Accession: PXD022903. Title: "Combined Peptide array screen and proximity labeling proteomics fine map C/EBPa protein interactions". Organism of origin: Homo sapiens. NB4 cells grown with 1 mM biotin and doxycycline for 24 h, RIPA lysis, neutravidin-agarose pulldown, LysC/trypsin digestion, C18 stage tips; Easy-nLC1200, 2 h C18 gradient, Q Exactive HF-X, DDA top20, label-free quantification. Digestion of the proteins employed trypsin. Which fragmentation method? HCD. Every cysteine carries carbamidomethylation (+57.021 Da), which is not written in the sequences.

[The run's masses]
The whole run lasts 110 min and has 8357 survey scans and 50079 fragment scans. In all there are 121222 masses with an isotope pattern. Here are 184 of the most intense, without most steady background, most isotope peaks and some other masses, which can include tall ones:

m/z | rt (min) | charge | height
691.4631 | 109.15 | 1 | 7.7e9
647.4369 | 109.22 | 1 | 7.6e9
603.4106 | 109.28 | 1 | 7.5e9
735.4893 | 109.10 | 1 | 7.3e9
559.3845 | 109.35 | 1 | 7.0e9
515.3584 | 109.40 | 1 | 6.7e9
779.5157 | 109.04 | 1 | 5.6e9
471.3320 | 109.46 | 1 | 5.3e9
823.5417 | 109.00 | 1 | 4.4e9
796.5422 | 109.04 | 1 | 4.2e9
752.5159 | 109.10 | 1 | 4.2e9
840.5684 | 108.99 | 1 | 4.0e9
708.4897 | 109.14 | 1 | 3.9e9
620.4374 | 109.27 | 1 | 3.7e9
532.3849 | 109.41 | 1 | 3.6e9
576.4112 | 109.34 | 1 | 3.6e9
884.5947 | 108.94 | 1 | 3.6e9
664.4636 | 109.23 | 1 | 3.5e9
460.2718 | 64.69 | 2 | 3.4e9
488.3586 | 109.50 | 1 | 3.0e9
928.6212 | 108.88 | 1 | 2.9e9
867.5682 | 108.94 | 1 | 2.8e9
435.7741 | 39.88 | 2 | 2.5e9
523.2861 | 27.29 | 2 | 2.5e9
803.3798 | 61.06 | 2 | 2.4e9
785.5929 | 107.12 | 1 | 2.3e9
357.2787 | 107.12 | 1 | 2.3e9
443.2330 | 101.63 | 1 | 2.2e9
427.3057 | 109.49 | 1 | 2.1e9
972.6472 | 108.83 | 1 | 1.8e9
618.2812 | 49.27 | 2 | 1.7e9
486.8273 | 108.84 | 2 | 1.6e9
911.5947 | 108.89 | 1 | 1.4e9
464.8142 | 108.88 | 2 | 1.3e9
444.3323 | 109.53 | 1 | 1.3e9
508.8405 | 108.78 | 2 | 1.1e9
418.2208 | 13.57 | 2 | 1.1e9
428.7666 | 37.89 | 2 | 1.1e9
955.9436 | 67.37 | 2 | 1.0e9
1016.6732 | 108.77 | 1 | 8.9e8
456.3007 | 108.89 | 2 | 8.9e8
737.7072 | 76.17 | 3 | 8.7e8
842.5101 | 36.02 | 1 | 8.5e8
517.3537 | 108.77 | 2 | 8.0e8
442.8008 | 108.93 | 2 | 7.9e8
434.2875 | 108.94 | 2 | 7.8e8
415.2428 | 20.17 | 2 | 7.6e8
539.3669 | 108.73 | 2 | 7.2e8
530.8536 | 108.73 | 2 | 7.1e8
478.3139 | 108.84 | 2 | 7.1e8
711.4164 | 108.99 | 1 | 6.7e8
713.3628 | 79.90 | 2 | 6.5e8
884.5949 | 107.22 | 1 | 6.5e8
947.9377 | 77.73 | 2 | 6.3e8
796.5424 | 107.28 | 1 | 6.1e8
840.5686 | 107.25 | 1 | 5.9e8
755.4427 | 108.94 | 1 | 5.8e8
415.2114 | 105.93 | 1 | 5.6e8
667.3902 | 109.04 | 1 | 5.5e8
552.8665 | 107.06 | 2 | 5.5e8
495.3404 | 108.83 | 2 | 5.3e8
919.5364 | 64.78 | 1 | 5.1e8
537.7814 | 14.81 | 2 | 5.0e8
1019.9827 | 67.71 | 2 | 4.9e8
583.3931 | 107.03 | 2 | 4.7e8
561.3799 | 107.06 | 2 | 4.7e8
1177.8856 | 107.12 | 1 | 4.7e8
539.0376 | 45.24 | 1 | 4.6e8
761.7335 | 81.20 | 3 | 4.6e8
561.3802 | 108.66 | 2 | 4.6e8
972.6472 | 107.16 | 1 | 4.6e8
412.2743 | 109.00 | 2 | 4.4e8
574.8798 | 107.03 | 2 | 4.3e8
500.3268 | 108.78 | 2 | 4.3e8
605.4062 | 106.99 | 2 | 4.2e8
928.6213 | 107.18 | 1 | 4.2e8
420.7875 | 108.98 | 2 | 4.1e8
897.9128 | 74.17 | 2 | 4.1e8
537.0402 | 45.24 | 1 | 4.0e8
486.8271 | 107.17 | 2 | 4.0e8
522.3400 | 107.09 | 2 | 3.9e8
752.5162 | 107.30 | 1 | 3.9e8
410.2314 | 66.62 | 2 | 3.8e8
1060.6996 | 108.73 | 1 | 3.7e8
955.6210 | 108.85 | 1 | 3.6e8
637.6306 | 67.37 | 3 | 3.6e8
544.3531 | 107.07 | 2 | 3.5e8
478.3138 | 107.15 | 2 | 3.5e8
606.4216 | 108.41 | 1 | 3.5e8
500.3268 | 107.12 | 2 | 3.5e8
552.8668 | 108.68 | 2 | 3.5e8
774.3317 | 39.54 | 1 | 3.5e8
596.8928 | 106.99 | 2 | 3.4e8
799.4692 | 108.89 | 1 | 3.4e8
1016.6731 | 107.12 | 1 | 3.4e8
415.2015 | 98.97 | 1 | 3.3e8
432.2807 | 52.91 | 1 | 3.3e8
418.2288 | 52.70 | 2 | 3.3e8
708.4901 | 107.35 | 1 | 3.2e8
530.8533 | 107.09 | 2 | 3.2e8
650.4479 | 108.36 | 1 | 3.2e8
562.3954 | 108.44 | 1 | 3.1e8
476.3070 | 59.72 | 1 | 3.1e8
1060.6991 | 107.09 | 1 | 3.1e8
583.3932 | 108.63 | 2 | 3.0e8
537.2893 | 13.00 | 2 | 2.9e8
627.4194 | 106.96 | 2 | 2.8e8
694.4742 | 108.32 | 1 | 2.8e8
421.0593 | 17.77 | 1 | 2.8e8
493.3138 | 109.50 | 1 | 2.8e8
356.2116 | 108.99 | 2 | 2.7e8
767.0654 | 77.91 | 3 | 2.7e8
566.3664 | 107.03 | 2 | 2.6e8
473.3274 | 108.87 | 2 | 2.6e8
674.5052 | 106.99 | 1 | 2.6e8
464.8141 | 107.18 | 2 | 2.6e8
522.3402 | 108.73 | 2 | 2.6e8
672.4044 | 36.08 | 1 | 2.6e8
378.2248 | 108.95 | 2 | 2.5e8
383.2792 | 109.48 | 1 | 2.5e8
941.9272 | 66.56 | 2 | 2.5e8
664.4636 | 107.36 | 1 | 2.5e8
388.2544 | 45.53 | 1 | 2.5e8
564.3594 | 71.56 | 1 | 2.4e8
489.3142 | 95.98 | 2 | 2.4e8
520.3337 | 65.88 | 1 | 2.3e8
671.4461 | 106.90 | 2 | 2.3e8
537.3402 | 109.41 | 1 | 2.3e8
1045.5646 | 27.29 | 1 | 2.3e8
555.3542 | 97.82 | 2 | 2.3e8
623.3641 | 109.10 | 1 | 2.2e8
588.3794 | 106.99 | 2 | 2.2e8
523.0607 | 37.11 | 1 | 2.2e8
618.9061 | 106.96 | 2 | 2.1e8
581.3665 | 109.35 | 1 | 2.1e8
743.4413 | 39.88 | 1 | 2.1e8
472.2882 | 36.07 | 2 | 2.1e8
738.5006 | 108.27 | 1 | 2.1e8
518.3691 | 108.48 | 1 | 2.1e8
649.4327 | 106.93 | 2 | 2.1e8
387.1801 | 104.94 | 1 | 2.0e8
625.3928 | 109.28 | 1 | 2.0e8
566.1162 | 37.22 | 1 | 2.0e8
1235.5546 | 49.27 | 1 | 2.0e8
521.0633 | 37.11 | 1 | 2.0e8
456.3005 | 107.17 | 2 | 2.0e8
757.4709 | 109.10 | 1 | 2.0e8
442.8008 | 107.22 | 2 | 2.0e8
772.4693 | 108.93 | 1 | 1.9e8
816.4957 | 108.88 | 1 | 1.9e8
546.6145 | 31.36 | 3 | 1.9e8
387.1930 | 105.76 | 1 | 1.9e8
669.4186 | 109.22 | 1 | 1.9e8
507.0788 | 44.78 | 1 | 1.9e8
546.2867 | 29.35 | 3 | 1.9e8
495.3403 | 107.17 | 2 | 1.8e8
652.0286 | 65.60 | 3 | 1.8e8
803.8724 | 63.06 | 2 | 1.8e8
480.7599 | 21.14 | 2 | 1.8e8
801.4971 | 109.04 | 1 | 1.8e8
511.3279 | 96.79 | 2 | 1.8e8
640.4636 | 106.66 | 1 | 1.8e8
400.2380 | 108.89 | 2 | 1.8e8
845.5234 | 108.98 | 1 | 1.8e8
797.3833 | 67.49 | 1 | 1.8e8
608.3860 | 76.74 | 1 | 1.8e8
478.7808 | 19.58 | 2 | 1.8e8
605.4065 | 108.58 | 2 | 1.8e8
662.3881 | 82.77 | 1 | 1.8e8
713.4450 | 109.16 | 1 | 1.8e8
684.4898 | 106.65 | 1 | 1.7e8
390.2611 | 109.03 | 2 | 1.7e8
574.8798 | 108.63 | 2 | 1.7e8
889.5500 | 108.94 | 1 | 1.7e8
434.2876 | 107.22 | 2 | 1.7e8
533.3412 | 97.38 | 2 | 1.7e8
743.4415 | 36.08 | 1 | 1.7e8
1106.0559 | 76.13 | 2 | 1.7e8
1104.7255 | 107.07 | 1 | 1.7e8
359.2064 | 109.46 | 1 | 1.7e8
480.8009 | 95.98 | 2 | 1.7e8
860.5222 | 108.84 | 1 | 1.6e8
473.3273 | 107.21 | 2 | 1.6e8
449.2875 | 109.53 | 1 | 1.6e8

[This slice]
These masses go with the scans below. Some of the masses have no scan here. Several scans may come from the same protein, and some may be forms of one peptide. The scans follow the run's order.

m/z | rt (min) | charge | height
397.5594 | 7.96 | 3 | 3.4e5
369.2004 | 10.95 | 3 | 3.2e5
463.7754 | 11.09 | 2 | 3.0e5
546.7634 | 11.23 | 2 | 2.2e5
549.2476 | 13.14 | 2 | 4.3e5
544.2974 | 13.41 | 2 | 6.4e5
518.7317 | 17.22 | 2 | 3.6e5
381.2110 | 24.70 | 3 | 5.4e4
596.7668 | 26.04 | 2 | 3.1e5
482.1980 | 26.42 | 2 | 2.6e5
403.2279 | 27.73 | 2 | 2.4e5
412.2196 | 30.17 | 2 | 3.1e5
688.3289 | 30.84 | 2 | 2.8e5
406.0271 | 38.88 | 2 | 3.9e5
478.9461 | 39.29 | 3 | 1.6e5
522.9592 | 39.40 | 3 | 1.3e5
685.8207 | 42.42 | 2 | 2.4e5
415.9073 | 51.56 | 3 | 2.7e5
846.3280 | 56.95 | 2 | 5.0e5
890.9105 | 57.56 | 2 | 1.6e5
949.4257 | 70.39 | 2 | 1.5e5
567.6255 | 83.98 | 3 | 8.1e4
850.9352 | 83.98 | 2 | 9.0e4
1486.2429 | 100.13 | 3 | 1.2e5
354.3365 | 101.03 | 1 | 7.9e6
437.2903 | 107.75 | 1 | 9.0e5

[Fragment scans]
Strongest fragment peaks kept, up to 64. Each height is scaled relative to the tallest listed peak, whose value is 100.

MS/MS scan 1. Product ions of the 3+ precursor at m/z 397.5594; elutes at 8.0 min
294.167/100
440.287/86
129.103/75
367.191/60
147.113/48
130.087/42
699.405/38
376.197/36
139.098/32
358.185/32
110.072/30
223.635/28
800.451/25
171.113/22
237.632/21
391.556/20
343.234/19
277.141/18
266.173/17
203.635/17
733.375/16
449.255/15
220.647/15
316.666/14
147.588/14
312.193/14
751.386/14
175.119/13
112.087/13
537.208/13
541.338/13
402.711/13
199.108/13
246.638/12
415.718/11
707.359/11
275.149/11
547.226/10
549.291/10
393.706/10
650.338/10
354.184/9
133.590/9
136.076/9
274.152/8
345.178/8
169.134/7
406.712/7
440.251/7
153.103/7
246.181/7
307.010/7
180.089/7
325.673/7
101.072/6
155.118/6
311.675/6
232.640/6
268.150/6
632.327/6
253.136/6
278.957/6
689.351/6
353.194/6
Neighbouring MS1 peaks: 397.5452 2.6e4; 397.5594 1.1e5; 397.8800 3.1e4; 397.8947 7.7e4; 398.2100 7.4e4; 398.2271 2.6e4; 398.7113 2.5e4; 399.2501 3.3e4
Leading candidate: RHPTGTTPPVK
Confidence: 0.99
Assigned peaks: imm H 110.072, imm R-NH3 112.087, y1-H2O 129.103, y1-NH3 130.087, y1 147.113, b2++ 147.588, internal-PT-CO 171.113, internal-PT 199.108, y4++ 220.647, b4-H2O++ 237.632, y2 246.181, b4++ 246.638, a2 266.173, b5++ 275.149, b2-NH3 277.141, b2 294.167, b6-H2O++ 316.666, b6++ 325.673, y3 343.234, b7-H2O++ 367.191, b7++ 376.197, parent-H2O+++ 391.556, b8-H2O++ 415.718, y9-H2O++ 440.251, y4 440.287, y9++ 449.255, y5 541.338, b5 549.291, b6-H2O 632.327, b6 650.338, y7 699.405, b7-H2O 733.375, b7 751.386, y8 800.451

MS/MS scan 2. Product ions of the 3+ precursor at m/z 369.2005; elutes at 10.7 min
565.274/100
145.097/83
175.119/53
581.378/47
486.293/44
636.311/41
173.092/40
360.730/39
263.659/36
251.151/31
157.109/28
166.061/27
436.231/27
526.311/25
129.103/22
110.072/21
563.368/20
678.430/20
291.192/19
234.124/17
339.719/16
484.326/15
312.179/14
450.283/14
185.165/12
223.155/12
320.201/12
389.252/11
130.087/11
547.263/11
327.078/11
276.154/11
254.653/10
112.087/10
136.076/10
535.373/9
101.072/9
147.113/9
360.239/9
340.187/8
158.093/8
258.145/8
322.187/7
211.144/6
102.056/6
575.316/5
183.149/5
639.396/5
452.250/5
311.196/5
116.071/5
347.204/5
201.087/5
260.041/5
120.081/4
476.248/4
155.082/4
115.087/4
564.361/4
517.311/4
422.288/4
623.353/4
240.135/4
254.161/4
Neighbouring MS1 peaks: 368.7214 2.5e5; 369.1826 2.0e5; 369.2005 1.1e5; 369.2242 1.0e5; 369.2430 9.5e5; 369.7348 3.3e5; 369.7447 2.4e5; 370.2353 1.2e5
Leading candidate: TTAEKVDSVR
Confidence: 0.90
Assigned peaks: imm E 102.056, imm R-NH3 112.087, y1-H2O 157.109, y1-NH3 158.093, y1 175.119, y8++ 452.250, y4 476.248, y5 575.316

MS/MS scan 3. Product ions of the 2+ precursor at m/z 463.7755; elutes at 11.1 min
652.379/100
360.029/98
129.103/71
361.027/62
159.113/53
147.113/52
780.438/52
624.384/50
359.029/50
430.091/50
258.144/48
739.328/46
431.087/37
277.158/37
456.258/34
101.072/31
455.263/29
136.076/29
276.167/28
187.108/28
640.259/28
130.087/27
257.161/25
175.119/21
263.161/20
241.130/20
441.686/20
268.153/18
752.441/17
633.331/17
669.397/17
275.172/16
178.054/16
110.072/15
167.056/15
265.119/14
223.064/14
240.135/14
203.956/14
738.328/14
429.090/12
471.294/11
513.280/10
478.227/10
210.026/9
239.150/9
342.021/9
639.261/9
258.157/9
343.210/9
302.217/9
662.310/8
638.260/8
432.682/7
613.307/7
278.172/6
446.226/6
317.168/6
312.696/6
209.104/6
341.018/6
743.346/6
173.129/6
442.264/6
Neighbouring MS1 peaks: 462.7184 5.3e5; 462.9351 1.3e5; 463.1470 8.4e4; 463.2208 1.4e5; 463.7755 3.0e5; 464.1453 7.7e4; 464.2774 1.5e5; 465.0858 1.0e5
Leading candidate: TRPTPVQK
Confidence: 0.98
Assigned peaks: imm Q 101.072, y1-H2O 129.103, y1-NH3 130.087, y1 147.113, b2-NH3 241.130, y2-H2O 257.161, y2-NH3 258.144, b2 258.157, b5-H2O++ 268.153, y2 275.172, b5++ 277.158, parent-NH3++ 455.263, b4 456.258, y4 471.294, a6 624.384, b6 652.379, y6 669.397, a7 752.441, b7 780.438

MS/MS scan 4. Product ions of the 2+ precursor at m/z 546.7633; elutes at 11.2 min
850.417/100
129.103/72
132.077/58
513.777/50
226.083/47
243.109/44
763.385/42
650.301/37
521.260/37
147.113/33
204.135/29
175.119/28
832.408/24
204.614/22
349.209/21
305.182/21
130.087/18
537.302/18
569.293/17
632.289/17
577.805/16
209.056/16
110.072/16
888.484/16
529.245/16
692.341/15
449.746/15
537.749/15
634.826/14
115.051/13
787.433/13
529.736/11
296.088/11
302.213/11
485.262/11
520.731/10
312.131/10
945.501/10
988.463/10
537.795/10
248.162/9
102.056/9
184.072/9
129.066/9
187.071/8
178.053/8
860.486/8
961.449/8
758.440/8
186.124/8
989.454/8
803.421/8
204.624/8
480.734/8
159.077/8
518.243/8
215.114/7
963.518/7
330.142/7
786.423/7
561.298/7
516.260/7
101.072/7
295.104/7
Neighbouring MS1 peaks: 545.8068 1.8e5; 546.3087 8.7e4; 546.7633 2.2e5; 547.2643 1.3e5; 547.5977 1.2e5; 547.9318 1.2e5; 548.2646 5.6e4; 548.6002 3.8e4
Leading candidate: NQSLEGDTTK
Confidence: 0.99
Assigned peaks: imm Q 101.072, imm E 102.056, y1-H2O 129.103, y1-NH3 130.087, y1 147.113, internal-EG-CO 159.077, internal-EG 187.071, a2 215.114, b2-NH3 226.083, b2 243.109, y2 248.162, b3-H2O 312.131, b3 330.142, y3 349.209, y9-H2O++ 480.734, y5 521.260, y6-H2O 632.289, y6 650.301, y7 763.385, y8-H2O 832.408, y8 850.417, y9-NH3 961.449

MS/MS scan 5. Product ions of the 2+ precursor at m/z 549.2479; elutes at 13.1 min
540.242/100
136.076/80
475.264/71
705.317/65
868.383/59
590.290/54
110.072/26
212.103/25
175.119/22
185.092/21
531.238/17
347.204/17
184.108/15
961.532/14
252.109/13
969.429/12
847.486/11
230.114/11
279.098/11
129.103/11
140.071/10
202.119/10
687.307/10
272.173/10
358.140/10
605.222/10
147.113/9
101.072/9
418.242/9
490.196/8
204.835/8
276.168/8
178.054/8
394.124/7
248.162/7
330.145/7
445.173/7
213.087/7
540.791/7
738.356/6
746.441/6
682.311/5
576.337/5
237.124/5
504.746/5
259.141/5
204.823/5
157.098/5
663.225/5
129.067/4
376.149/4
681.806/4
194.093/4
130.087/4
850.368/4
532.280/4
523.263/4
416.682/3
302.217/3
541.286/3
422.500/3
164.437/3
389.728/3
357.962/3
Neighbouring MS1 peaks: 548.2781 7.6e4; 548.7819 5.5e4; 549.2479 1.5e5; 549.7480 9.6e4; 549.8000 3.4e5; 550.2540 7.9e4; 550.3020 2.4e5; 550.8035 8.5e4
Leading candidate: QTYDDGAATR
Confidence: 0.99
Assigned peaks: a1 101.072, internal-GA 129.067, imm Y 136.076, y1 175.119, a2 202.119, b2-H2O 212.103, b2-NH3 213.087, b2 230.114, y2-NH3 259.141, y2 276.168, internal-YD 279.098, y3 347.204, b3-NH3 376.149, internal-YDD 394.124, y4 418.242, y5 475.264, b4-H2O 490.196, parent-H2O++ 540.242, y6 590.290, b5-H2O 605.222, b6-NH3 663.225, y7-H2O 687.307, y7 705.317, y8-H2O 850.368, y8 868.383, y9 969.429
Probable second peptide in the scan: HNTAVSQLTK, charge 2, m/z 549.80; its peaks: y1 147.113, y2 248.162, b2 252.109, b5 523.263, y5 576.337, b7 738.356, y7 746.441, y8 847.486, y9 961.532

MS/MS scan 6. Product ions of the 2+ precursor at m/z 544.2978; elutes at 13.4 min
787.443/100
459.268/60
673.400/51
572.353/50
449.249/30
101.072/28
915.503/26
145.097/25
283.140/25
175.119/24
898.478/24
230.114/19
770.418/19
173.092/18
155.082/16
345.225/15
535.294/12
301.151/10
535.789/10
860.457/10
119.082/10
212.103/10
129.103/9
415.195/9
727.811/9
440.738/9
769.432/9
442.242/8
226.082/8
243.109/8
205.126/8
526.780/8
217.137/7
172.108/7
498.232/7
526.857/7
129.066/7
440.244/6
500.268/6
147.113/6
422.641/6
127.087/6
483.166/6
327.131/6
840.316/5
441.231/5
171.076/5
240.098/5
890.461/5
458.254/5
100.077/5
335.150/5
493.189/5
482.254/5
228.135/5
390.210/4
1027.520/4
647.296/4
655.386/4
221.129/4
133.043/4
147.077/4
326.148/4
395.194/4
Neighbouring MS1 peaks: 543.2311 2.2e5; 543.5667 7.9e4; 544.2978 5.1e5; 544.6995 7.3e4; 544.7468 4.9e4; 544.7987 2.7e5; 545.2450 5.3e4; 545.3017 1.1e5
Leading candidate: ATGAAAAEAKAR
Confidence: 0.90
Assigned peaks: internal-GA-CO 101.072, internal-GA 129.066, a2 145.097, b2-H2O 155.082, b2 173.092, y1 175.119, b3-H2O 212.103, b3 230.114, b4-H2O 283.140, b4 301.151, y10-H2O++ 449.249, y10++ 458.254, y11-NH3++ 500.268, parent-H2O++ 535.294, parent-NH3++ 535.789, y8-H2O 769.432, y8-NH3 770.418, y8 787.443, y10-NH3 898.478, y10 915.503

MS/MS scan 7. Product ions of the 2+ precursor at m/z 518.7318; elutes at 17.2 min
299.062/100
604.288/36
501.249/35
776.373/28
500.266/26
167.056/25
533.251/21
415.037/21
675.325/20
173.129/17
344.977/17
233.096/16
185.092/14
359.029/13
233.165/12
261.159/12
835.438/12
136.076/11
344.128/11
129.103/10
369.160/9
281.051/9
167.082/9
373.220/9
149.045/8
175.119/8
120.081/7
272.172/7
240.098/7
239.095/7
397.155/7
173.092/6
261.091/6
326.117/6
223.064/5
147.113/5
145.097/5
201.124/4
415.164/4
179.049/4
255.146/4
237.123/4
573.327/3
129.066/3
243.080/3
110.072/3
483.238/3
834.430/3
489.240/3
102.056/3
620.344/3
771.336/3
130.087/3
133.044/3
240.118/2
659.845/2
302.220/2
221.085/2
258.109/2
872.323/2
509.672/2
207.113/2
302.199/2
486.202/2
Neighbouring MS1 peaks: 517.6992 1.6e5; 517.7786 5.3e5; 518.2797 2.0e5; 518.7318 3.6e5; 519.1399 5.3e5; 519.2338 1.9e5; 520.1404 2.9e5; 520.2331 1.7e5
Leading candidate: EMTAACTPR
Confidence: 0.99
Assigned peaks: a1 102.056, imm C(cam) 133.044, y1 175.119, a2 233.096, b2-H2O 243.080, y2-NH3 255.146, b2 261.091, y2 272.172, b3-H2O 344.128, y3 373.220, b4-H2O 415.164, b5-H2O 486.202, y4 533.251, y5 604.288, y6 675.325, y7 776.373

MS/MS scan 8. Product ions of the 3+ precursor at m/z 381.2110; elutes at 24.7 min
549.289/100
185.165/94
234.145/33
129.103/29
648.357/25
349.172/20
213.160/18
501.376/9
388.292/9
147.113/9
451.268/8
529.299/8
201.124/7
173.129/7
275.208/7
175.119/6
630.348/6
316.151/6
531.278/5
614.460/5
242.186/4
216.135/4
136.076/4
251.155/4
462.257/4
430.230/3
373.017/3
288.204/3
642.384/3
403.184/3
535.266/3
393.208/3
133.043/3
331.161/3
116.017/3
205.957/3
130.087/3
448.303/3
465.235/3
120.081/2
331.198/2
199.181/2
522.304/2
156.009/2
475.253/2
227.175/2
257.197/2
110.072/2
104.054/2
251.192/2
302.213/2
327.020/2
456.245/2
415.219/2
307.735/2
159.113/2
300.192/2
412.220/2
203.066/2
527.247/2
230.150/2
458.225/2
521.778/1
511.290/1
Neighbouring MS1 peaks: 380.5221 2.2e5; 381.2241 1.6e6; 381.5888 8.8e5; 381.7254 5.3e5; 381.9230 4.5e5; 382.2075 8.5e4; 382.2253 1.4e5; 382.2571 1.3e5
Leading candidate: VLSGHLMQTR
Confidence: 0.99
Assigned peaks: imm M 104.054, imm H 110.072, y1 175.119, a2 185.165, b2 213.160, b3 300.192, y6++ 393.208, y8++ 465.235, b9-H2O++ 475.253, y9++ 521.778, y4 535.266
Probable second peptide in the scan: TKEAVLLLKK, charge 3, m/z 381.59; its peaks: y1 147.113, b2 230.150, y2 275.208, y3 388.292, b4 430.230, y4 501.376, b5 529.299, y5 614.460, b6 642.384

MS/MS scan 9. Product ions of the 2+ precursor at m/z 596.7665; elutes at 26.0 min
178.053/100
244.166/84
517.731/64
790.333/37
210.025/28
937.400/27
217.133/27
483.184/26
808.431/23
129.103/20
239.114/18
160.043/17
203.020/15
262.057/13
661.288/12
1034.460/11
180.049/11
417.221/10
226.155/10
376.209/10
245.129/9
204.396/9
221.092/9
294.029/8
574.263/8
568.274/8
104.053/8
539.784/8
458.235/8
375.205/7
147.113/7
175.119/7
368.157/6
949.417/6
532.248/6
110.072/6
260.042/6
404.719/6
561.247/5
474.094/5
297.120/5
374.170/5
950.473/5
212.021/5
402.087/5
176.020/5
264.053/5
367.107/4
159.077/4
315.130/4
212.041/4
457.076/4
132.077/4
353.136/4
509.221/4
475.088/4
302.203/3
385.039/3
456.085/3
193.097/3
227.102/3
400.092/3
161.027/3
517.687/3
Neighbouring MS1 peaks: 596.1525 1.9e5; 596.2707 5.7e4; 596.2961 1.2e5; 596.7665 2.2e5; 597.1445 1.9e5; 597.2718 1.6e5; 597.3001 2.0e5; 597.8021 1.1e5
Leading candidate: ASPFEEDQNR
Confidence: 0.99
Assigned peaks: b2 159.077, y1 175.119, internal-PFE 374.170, y3 417.221, y8-NH3++ 509.221, y8++ 517.731, y9++ 561.247, b6 661.288, y6 790.333, y7 937.400, y8 1034.460

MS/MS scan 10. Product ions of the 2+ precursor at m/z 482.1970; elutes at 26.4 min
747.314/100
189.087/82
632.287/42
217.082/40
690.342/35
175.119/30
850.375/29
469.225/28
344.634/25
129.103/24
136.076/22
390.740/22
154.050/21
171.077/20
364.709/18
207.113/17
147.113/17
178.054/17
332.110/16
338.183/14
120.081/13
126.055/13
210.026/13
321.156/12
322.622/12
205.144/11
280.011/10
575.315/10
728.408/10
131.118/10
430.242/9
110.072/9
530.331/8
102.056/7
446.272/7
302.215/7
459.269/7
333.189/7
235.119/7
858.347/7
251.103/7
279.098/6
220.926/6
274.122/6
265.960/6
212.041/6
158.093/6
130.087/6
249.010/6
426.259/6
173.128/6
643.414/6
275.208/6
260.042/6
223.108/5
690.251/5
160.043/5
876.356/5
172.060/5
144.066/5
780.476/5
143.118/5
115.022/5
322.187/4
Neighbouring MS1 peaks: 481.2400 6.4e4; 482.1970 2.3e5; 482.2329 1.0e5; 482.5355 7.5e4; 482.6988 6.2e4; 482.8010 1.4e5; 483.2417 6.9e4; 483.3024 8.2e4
Leading candidate: SEDYMYR
Confidence: 0.99
Assigned peaks: imm E 102.056, imm Y 136.076, y1-NH3 158.093, y1 175.119, a2 189.087, b2 217.082, internal-DY-CO 251.103, internal-DY 279.098, y2-NH3 321.156, b3 332.110, y2 338.183, y3 469.225, y4 632.287, y5 747.314, y6-H2O 858.347, y6 876.356
Probable second peptide in the scan: LAHLGVQVK, charge 2, m/z 482.80; its peaks: y1 147.113, b3 322.187, y5 530.331, y6 643.414, y7 780.476

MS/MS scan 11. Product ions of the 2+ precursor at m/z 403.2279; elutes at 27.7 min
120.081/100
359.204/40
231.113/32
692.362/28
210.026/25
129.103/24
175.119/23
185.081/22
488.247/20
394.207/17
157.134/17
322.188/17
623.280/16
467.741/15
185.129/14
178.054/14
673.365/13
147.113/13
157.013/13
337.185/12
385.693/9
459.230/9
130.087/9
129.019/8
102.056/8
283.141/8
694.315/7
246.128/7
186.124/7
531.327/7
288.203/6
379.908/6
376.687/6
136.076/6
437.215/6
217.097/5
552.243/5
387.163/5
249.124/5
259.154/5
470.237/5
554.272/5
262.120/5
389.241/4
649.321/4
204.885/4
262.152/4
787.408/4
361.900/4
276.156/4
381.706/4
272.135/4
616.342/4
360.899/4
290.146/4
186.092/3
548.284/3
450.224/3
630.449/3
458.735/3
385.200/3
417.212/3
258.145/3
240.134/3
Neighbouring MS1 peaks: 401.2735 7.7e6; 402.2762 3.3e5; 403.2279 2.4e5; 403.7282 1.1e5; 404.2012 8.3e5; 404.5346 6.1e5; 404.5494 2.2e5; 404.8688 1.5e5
Leading candidate: ALMTELK
Confidence: 0.75
Assigned peaks: imm E 102.056, y1-H2O 129.103, y1-NH3 130.087, y1 147.113, a2 157.134, b2 185.129, y3 389.241, b4 417.212
Probable second peptide in the scan: EFFNGKEPSR, charge 3, m/z 404.20; its peaks: y1 175.119, y2 262.152, y3 359.204, y4 488.247, y5 616.342, y6 673.365, y7 787.408

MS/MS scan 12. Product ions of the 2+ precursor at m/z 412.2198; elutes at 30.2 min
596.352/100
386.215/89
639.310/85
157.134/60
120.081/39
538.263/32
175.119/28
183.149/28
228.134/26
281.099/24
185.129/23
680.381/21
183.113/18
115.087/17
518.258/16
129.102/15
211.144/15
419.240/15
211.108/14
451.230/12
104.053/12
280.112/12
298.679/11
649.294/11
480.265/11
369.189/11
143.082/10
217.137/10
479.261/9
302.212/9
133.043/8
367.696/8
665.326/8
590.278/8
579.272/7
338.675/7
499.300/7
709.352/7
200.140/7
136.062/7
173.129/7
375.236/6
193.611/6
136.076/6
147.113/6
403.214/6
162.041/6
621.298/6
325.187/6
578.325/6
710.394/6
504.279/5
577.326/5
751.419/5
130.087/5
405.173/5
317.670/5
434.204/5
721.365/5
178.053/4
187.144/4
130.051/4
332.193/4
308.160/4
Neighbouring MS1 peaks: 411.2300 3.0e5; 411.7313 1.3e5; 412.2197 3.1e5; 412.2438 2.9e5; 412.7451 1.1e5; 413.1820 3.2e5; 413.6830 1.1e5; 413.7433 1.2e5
Leading candidate: ALTSFER
Confidence: 0.95
Assigned peaks: imm F 120.081, a2 157.134, y1 175.119, b2 185.129, y6-H2O++ 367.696, parent-H2O++ 403.214, y3-NH3 434.204, y3 451.230, y4 538.263, y5-H2O 621.298, y5 639.310
Probable second peptide in the scan: INPLPGGR, charge 2, m/z 412.24; its peaks: b2 228.134, b3 325.187, y4 386.215, y5 499.300, y6 596.352, y7 710.394

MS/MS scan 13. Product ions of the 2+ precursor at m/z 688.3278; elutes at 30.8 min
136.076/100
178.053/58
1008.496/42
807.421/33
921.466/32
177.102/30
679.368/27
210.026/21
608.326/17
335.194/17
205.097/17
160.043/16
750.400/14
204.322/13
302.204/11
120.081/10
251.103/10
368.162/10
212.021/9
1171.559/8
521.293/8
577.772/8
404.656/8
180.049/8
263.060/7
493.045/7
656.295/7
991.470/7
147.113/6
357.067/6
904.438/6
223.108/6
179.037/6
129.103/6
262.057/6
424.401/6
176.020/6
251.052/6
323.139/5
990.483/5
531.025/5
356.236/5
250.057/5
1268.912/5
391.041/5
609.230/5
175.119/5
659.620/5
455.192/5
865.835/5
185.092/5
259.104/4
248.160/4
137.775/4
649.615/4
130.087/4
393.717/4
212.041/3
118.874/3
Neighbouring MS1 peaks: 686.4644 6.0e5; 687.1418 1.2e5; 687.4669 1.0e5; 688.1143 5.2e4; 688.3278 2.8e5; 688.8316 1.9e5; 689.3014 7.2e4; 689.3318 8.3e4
Leading candidate: GFYSNGAASSVSTK
Confidence: 0.99
Assigned peaks: imm F 120.081, y1-H2O 129.103, y1-NH3 130.087, imm Y 136.076, y1 147.113, a2 177.102, b2 205.097, internal-YS-CO 223.108, y2 248.160, internal-YS 251.103, internal-SNG 259.104, y3 335.194, b3 368.162, b4 455.192, y5 521.293, y12-NH3++ 577.772, y6 608.326, b6-NH3 609.230, y7 679.368, y8 750.400, y9 807.421, y10-NH3 904.438, y10 921.466, y11-H2O 990.483, y11-NH3 991.470, y11 1008.496, y12 1171.559

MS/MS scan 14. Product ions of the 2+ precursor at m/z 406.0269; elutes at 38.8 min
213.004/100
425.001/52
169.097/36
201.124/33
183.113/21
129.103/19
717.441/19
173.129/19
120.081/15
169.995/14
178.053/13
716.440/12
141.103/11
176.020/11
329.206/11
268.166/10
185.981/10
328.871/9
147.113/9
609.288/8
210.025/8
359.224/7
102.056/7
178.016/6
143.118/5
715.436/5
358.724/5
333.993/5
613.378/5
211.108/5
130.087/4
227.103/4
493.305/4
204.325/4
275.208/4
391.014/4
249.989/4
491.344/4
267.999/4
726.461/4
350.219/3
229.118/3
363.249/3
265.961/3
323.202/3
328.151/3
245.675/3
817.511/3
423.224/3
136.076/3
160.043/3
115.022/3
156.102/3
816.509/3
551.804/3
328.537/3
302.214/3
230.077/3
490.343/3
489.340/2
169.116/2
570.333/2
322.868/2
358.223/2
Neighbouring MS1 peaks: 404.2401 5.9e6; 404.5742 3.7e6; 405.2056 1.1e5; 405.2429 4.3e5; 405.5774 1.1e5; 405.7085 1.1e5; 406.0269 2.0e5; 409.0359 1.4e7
Leading candidate: unknown

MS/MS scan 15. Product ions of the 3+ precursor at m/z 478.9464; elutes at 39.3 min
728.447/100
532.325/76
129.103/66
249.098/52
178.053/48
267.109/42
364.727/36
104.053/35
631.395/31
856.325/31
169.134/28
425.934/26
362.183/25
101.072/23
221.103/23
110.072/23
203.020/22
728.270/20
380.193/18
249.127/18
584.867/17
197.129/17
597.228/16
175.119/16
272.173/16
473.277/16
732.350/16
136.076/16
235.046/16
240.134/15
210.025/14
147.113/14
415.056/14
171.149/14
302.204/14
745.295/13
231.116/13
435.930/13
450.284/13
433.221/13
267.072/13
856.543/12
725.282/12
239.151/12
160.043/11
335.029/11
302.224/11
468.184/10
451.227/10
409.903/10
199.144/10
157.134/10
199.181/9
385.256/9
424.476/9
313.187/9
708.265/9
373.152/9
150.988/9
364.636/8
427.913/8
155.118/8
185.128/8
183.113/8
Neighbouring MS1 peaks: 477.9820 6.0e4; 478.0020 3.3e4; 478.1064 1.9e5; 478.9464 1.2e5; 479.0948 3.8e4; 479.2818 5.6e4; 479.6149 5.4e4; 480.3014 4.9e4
Leading candidate: EHLAQKPVFLPR
Confidence: 0.99
Assigned peaks: imm Q 101.072, imm H 110.072, internal-LA-CO 157.134, internal-PV-CO 169.134, y1 175.119, internal-LA 185.128, internal-PV 197.129, b2-H2O 249.098, b2 267.109, y2 272.173, internal-LAQ 313.187, b3-H2O 362.183, y6++ 364.727, b3 380.193, y3 385.256, b4-H2O 433.221, y11+++ 435.930, b4 451.227, y4 532.325, y10++ 584.867, y5 631.395, y6 728.447, y7 856.543

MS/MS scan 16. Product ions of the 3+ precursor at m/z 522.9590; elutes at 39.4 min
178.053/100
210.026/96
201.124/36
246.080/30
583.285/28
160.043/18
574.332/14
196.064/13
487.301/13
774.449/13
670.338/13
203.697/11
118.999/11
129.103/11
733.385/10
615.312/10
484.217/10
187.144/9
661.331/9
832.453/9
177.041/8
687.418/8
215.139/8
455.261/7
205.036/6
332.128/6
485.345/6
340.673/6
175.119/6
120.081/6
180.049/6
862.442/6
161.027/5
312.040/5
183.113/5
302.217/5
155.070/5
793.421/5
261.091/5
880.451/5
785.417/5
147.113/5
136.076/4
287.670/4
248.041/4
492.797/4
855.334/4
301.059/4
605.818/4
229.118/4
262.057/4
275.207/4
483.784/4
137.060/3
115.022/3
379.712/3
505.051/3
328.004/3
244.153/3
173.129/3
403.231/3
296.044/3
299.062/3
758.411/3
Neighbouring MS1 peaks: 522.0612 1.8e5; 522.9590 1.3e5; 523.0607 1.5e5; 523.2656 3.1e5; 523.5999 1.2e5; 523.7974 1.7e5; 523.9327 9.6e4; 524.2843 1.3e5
Leading candidate: RPDDVPLSLSPSKR
Confidence: 0.99
Assigned peaks: y1 175.119, y4++ 244.153, y5++ 287.670, b6++ 340.673, b4 484.217, y4 487.301, y9++ 492.797, y5 574.332, b5 583.285, y6 687.418, y7 774.449, b7 793.421, b8-H2O 862.442, b8 880.451

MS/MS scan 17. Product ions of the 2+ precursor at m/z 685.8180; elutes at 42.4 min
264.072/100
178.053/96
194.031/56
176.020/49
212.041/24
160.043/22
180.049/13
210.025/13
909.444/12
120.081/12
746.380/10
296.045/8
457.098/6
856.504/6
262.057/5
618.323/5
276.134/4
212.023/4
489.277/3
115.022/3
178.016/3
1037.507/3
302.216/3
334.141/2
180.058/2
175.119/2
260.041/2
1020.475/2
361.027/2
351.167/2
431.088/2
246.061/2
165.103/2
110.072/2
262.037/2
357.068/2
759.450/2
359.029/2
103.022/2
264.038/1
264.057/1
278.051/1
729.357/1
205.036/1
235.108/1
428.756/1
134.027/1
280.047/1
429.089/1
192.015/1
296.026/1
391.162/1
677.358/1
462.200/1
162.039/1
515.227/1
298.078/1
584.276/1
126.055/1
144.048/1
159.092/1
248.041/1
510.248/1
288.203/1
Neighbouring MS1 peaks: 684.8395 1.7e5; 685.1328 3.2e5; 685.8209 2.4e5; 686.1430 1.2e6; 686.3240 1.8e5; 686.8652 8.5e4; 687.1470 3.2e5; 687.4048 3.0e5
Leading candidate: ADFQYQESNLR
Confidence: 0.90
Assigned peaks: imm F 120.081, y1 175.119, y2 288.203, b3 334.141, b4 462.200, y4 489.277, y8-H2O++ 510.248, y9-NH3++ 584.276, y5 618.323, y6-NH3 729.357, y6 746.380, y7 909.444, y8-NH3 1020.475, y8 1037.507

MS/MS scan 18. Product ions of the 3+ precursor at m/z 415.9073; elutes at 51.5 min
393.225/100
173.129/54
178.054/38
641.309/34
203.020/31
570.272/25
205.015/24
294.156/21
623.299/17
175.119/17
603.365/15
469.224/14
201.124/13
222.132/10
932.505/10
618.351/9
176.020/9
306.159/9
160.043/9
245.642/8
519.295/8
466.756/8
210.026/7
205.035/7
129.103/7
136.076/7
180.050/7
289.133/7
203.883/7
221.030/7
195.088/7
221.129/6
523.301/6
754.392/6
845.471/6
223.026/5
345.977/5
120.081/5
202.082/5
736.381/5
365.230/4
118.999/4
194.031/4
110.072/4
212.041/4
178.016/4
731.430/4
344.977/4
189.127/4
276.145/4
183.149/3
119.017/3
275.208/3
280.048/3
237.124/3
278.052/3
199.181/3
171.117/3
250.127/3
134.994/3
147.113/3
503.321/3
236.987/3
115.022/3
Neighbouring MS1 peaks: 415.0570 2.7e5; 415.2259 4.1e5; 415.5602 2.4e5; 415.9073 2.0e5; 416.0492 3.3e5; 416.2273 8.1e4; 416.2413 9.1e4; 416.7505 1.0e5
Leading candidate: SLLSNLDEVKK
Confidence: 0.99
Assigned peaks: y1-H2O 129.103, y1 147.113, a2 173.129, b2 201.124, y2 275.208, y8++ 466.756, y4 503.321, y9++ 523.301, y5 618.351, y6 731.430, y7 845.471, y8 932.505
Probable second peptide in the scan: HGVVPLATYMR, charge 3, m/z 415.23; its peaks: y1 175.119, b2 195.088, b3 294.156, y2 306.159, b4 393.225, y3 469.224, y4 570.272, b6 603.365, y5 641.309, y6 754.392

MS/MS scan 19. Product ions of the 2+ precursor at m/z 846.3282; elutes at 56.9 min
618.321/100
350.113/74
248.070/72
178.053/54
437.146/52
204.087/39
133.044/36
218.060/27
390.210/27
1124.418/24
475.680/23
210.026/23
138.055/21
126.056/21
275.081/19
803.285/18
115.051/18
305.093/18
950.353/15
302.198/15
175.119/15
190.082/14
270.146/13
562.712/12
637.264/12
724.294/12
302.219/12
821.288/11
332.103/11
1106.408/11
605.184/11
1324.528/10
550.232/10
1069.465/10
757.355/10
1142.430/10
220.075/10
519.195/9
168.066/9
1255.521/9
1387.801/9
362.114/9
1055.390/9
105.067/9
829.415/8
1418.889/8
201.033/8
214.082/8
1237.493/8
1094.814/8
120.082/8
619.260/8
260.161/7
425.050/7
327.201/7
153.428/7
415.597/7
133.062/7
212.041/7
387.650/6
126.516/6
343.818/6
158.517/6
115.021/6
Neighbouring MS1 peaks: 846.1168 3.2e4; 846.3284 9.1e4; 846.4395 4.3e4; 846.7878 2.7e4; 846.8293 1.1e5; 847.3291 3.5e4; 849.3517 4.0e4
Leading candidate: TGSCCGPTFSSLSCGGG
Confidence: 0.99
Assigned peaks: y2-H2O 115.051, imm F 120.082, imm C(cam) 133.044, y2 133.062, y3 190.082, internal-CGG 275.081, internal-GSC 305.093, y4-H2O 332.103, y4 350.113, internal-SCGG 362.114, y5 437.146, y6 550.232, b6-H2O 605.184, y7-H2O 619.260, y7 637.264, y8 724.294, b8-H2O 803.285, b8 821.288, b9-H2O 950.353, b10 1055.390, y11 1069.465, b11-H2O 1124.418, b11 1142.430, b12-H2O 1237.493, b12 1255.521, b13-H2O 1324.528

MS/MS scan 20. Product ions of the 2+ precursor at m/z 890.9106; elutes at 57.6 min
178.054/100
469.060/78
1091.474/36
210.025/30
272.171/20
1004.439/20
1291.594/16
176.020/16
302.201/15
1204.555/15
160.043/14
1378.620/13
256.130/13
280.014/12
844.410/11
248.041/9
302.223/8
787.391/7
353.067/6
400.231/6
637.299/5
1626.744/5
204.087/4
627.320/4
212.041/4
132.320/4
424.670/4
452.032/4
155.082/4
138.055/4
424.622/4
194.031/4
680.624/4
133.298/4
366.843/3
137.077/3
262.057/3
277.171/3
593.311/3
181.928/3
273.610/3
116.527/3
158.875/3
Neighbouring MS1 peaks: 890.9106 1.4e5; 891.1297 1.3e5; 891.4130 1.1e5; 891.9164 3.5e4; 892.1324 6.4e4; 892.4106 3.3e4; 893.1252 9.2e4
Leading candidate: GPTFSSLSCGGGCLQPR
Confidence: 0.99
Assigned peaks: b2 155.082, b3 256.130, y2 272.171, y3 400.231, y12-H2O++ 637.299, y7 787.391, y8 844.410, y9 1004.439, y10 1091.474, y11 1204.555, y12 1291.594, y13 1378.620, y15 1626.744

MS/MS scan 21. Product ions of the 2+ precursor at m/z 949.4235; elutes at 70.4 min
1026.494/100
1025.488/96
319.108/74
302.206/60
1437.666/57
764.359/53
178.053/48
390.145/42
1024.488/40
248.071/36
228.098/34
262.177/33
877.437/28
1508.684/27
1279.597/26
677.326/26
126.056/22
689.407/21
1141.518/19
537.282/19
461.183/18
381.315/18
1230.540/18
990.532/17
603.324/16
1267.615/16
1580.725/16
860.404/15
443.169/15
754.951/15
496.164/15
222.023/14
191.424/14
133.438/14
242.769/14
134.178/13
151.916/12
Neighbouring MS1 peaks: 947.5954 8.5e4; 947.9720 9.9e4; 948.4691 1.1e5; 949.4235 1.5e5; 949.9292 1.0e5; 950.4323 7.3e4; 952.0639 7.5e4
Leading candidate: no reliable match

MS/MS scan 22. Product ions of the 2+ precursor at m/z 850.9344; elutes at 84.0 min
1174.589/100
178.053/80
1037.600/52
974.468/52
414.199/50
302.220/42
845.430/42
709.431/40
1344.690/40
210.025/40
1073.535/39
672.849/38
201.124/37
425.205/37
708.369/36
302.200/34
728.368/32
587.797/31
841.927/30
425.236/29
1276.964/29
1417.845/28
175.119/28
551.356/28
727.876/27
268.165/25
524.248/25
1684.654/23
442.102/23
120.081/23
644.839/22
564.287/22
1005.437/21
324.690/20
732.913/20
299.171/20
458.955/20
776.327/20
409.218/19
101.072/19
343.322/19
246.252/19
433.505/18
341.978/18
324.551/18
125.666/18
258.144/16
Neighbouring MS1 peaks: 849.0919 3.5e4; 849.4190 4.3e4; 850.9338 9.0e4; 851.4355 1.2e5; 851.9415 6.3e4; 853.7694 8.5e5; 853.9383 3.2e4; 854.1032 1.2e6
Leading candidate: DLQGLTVEHAIDSFR
Confidence: 0.99
Assigned peaks: imm Q 101.072, imm F 120.081, y1 175.119, a2 201.124, internal-LQG 299.171, y3 409.218, b4 414.199, y4 524.248, y10++ 587.797, y12++ 672.849, y6 708.369, y13-H2O++ 727.876, y13-NH3++ 728.368, parent-H2O++ 841.927, y7 845.430, y8 974.468, y9 1073.535, y10 1174.589, y12 1344.690

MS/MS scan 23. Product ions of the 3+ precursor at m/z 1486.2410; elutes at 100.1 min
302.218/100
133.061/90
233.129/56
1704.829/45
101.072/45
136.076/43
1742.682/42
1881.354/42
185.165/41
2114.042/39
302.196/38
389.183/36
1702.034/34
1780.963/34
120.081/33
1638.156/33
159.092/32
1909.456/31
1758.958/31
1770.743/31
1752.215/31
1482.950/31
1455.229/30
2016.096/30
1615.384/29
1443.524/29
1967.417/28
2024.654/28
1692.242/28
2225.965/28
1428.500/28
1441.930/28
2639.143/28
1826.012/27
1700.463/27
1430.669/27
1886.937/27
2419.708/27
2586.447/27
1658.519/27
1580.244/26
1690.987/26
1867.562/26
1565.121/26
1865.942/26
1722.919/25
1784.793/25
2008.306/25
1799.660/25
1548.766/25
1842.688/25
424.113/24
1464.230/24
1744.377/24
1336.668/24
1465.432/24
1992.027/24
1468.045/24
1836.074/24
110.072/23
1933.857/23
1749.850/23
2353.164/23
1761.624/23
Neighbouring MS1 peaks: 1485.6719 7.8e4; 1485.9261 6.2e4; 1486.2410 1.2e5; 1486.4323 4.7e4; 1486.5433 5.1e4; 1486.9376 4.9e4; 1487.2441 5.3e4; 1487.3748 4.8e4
Leading candidate: unassigned

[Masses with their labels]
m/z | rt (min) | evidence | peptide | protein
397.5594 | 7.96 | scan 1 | RHPTGTTPPVK | SIN3A
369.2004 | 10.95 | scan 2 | TTAEKVDSVR | SIN3A
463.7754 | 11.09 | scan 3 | TRPTPVQK | DDX3X (or a close relative)
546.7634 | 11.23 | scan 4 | NQSLEGDTTK | MLH1
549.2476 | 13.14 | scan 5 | QTYDDGAATR | ZC3H14
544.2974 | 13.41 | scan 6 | ATGAAAAEAKAR | ABCF1
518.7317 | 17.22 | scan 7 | EMTAACTPR | MLH1
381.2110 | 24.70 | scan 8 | VLSGHLMQTR | ZC3H14
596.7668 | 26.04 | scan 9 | ASPFEEDQNR | PUM2
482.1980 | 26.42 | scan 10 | SEDYMYR | SIN3A (or a close relative)
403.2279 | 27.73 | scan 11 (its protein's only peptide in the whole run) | ALMTELK (uncertain) | FLT1, if the peptide is right (rests on one peptide)
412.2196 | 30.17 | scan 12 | ALTSFER | HADHA
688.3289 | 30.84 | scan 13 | GFYSNGAASSVSTK | RFC1
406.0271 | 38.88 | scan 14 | unlabelled | -
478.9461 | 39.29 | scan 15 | EHLAQKPVFLPR | SIN3A
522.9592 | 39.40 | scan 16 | RPDDVPLSLSPSKR | LRWD1
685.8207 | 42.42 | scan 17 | ADFQYQESNLR | FAM76B
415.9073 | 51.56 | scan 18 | SLLSNLDEVKK | PDCD6IP
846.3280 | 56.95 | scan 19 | TGSCCGPTFSSLSCGGG | -
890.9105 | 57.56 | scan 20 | GPTFSSLSCGGGCLQPR | -
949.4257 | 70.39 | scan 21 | unlabelled | -
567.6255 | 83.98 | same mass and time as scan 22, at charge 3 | DLQGLTVEHAIDSFR | SART1
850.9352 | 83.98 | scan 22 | DLQGLTVEHAIDSFR | SART1
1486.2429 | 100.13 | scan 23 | unlabelled | -
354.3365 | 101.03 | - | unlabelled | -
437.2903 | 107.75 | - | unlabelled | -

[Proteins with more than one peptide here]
- Scans 1, 2, 10 and 15: 4 peptides of Paired amphipathic helix protein Sin3a (SIN3A, Q96ST3). These scans cover residues 392-401, 429-439, 1117-1128 and 1182-1188 of its 1273 residues. 1 of the peptides could also come from a close relative.
- Scans 4 and 7: 2 peptides of DNA mismatch repair protein Mlh1 (MLH1, P40692). These scans cover residues 444-453 and 489-497 of its 756 residues.
- Scans 5 and 8: 2 peptides of Zinc finger CCCH domain-containing protein 14 (ZC3H14, Q6PJT7). These scans cover residues 145-154 and 496-505 of its 736 residues.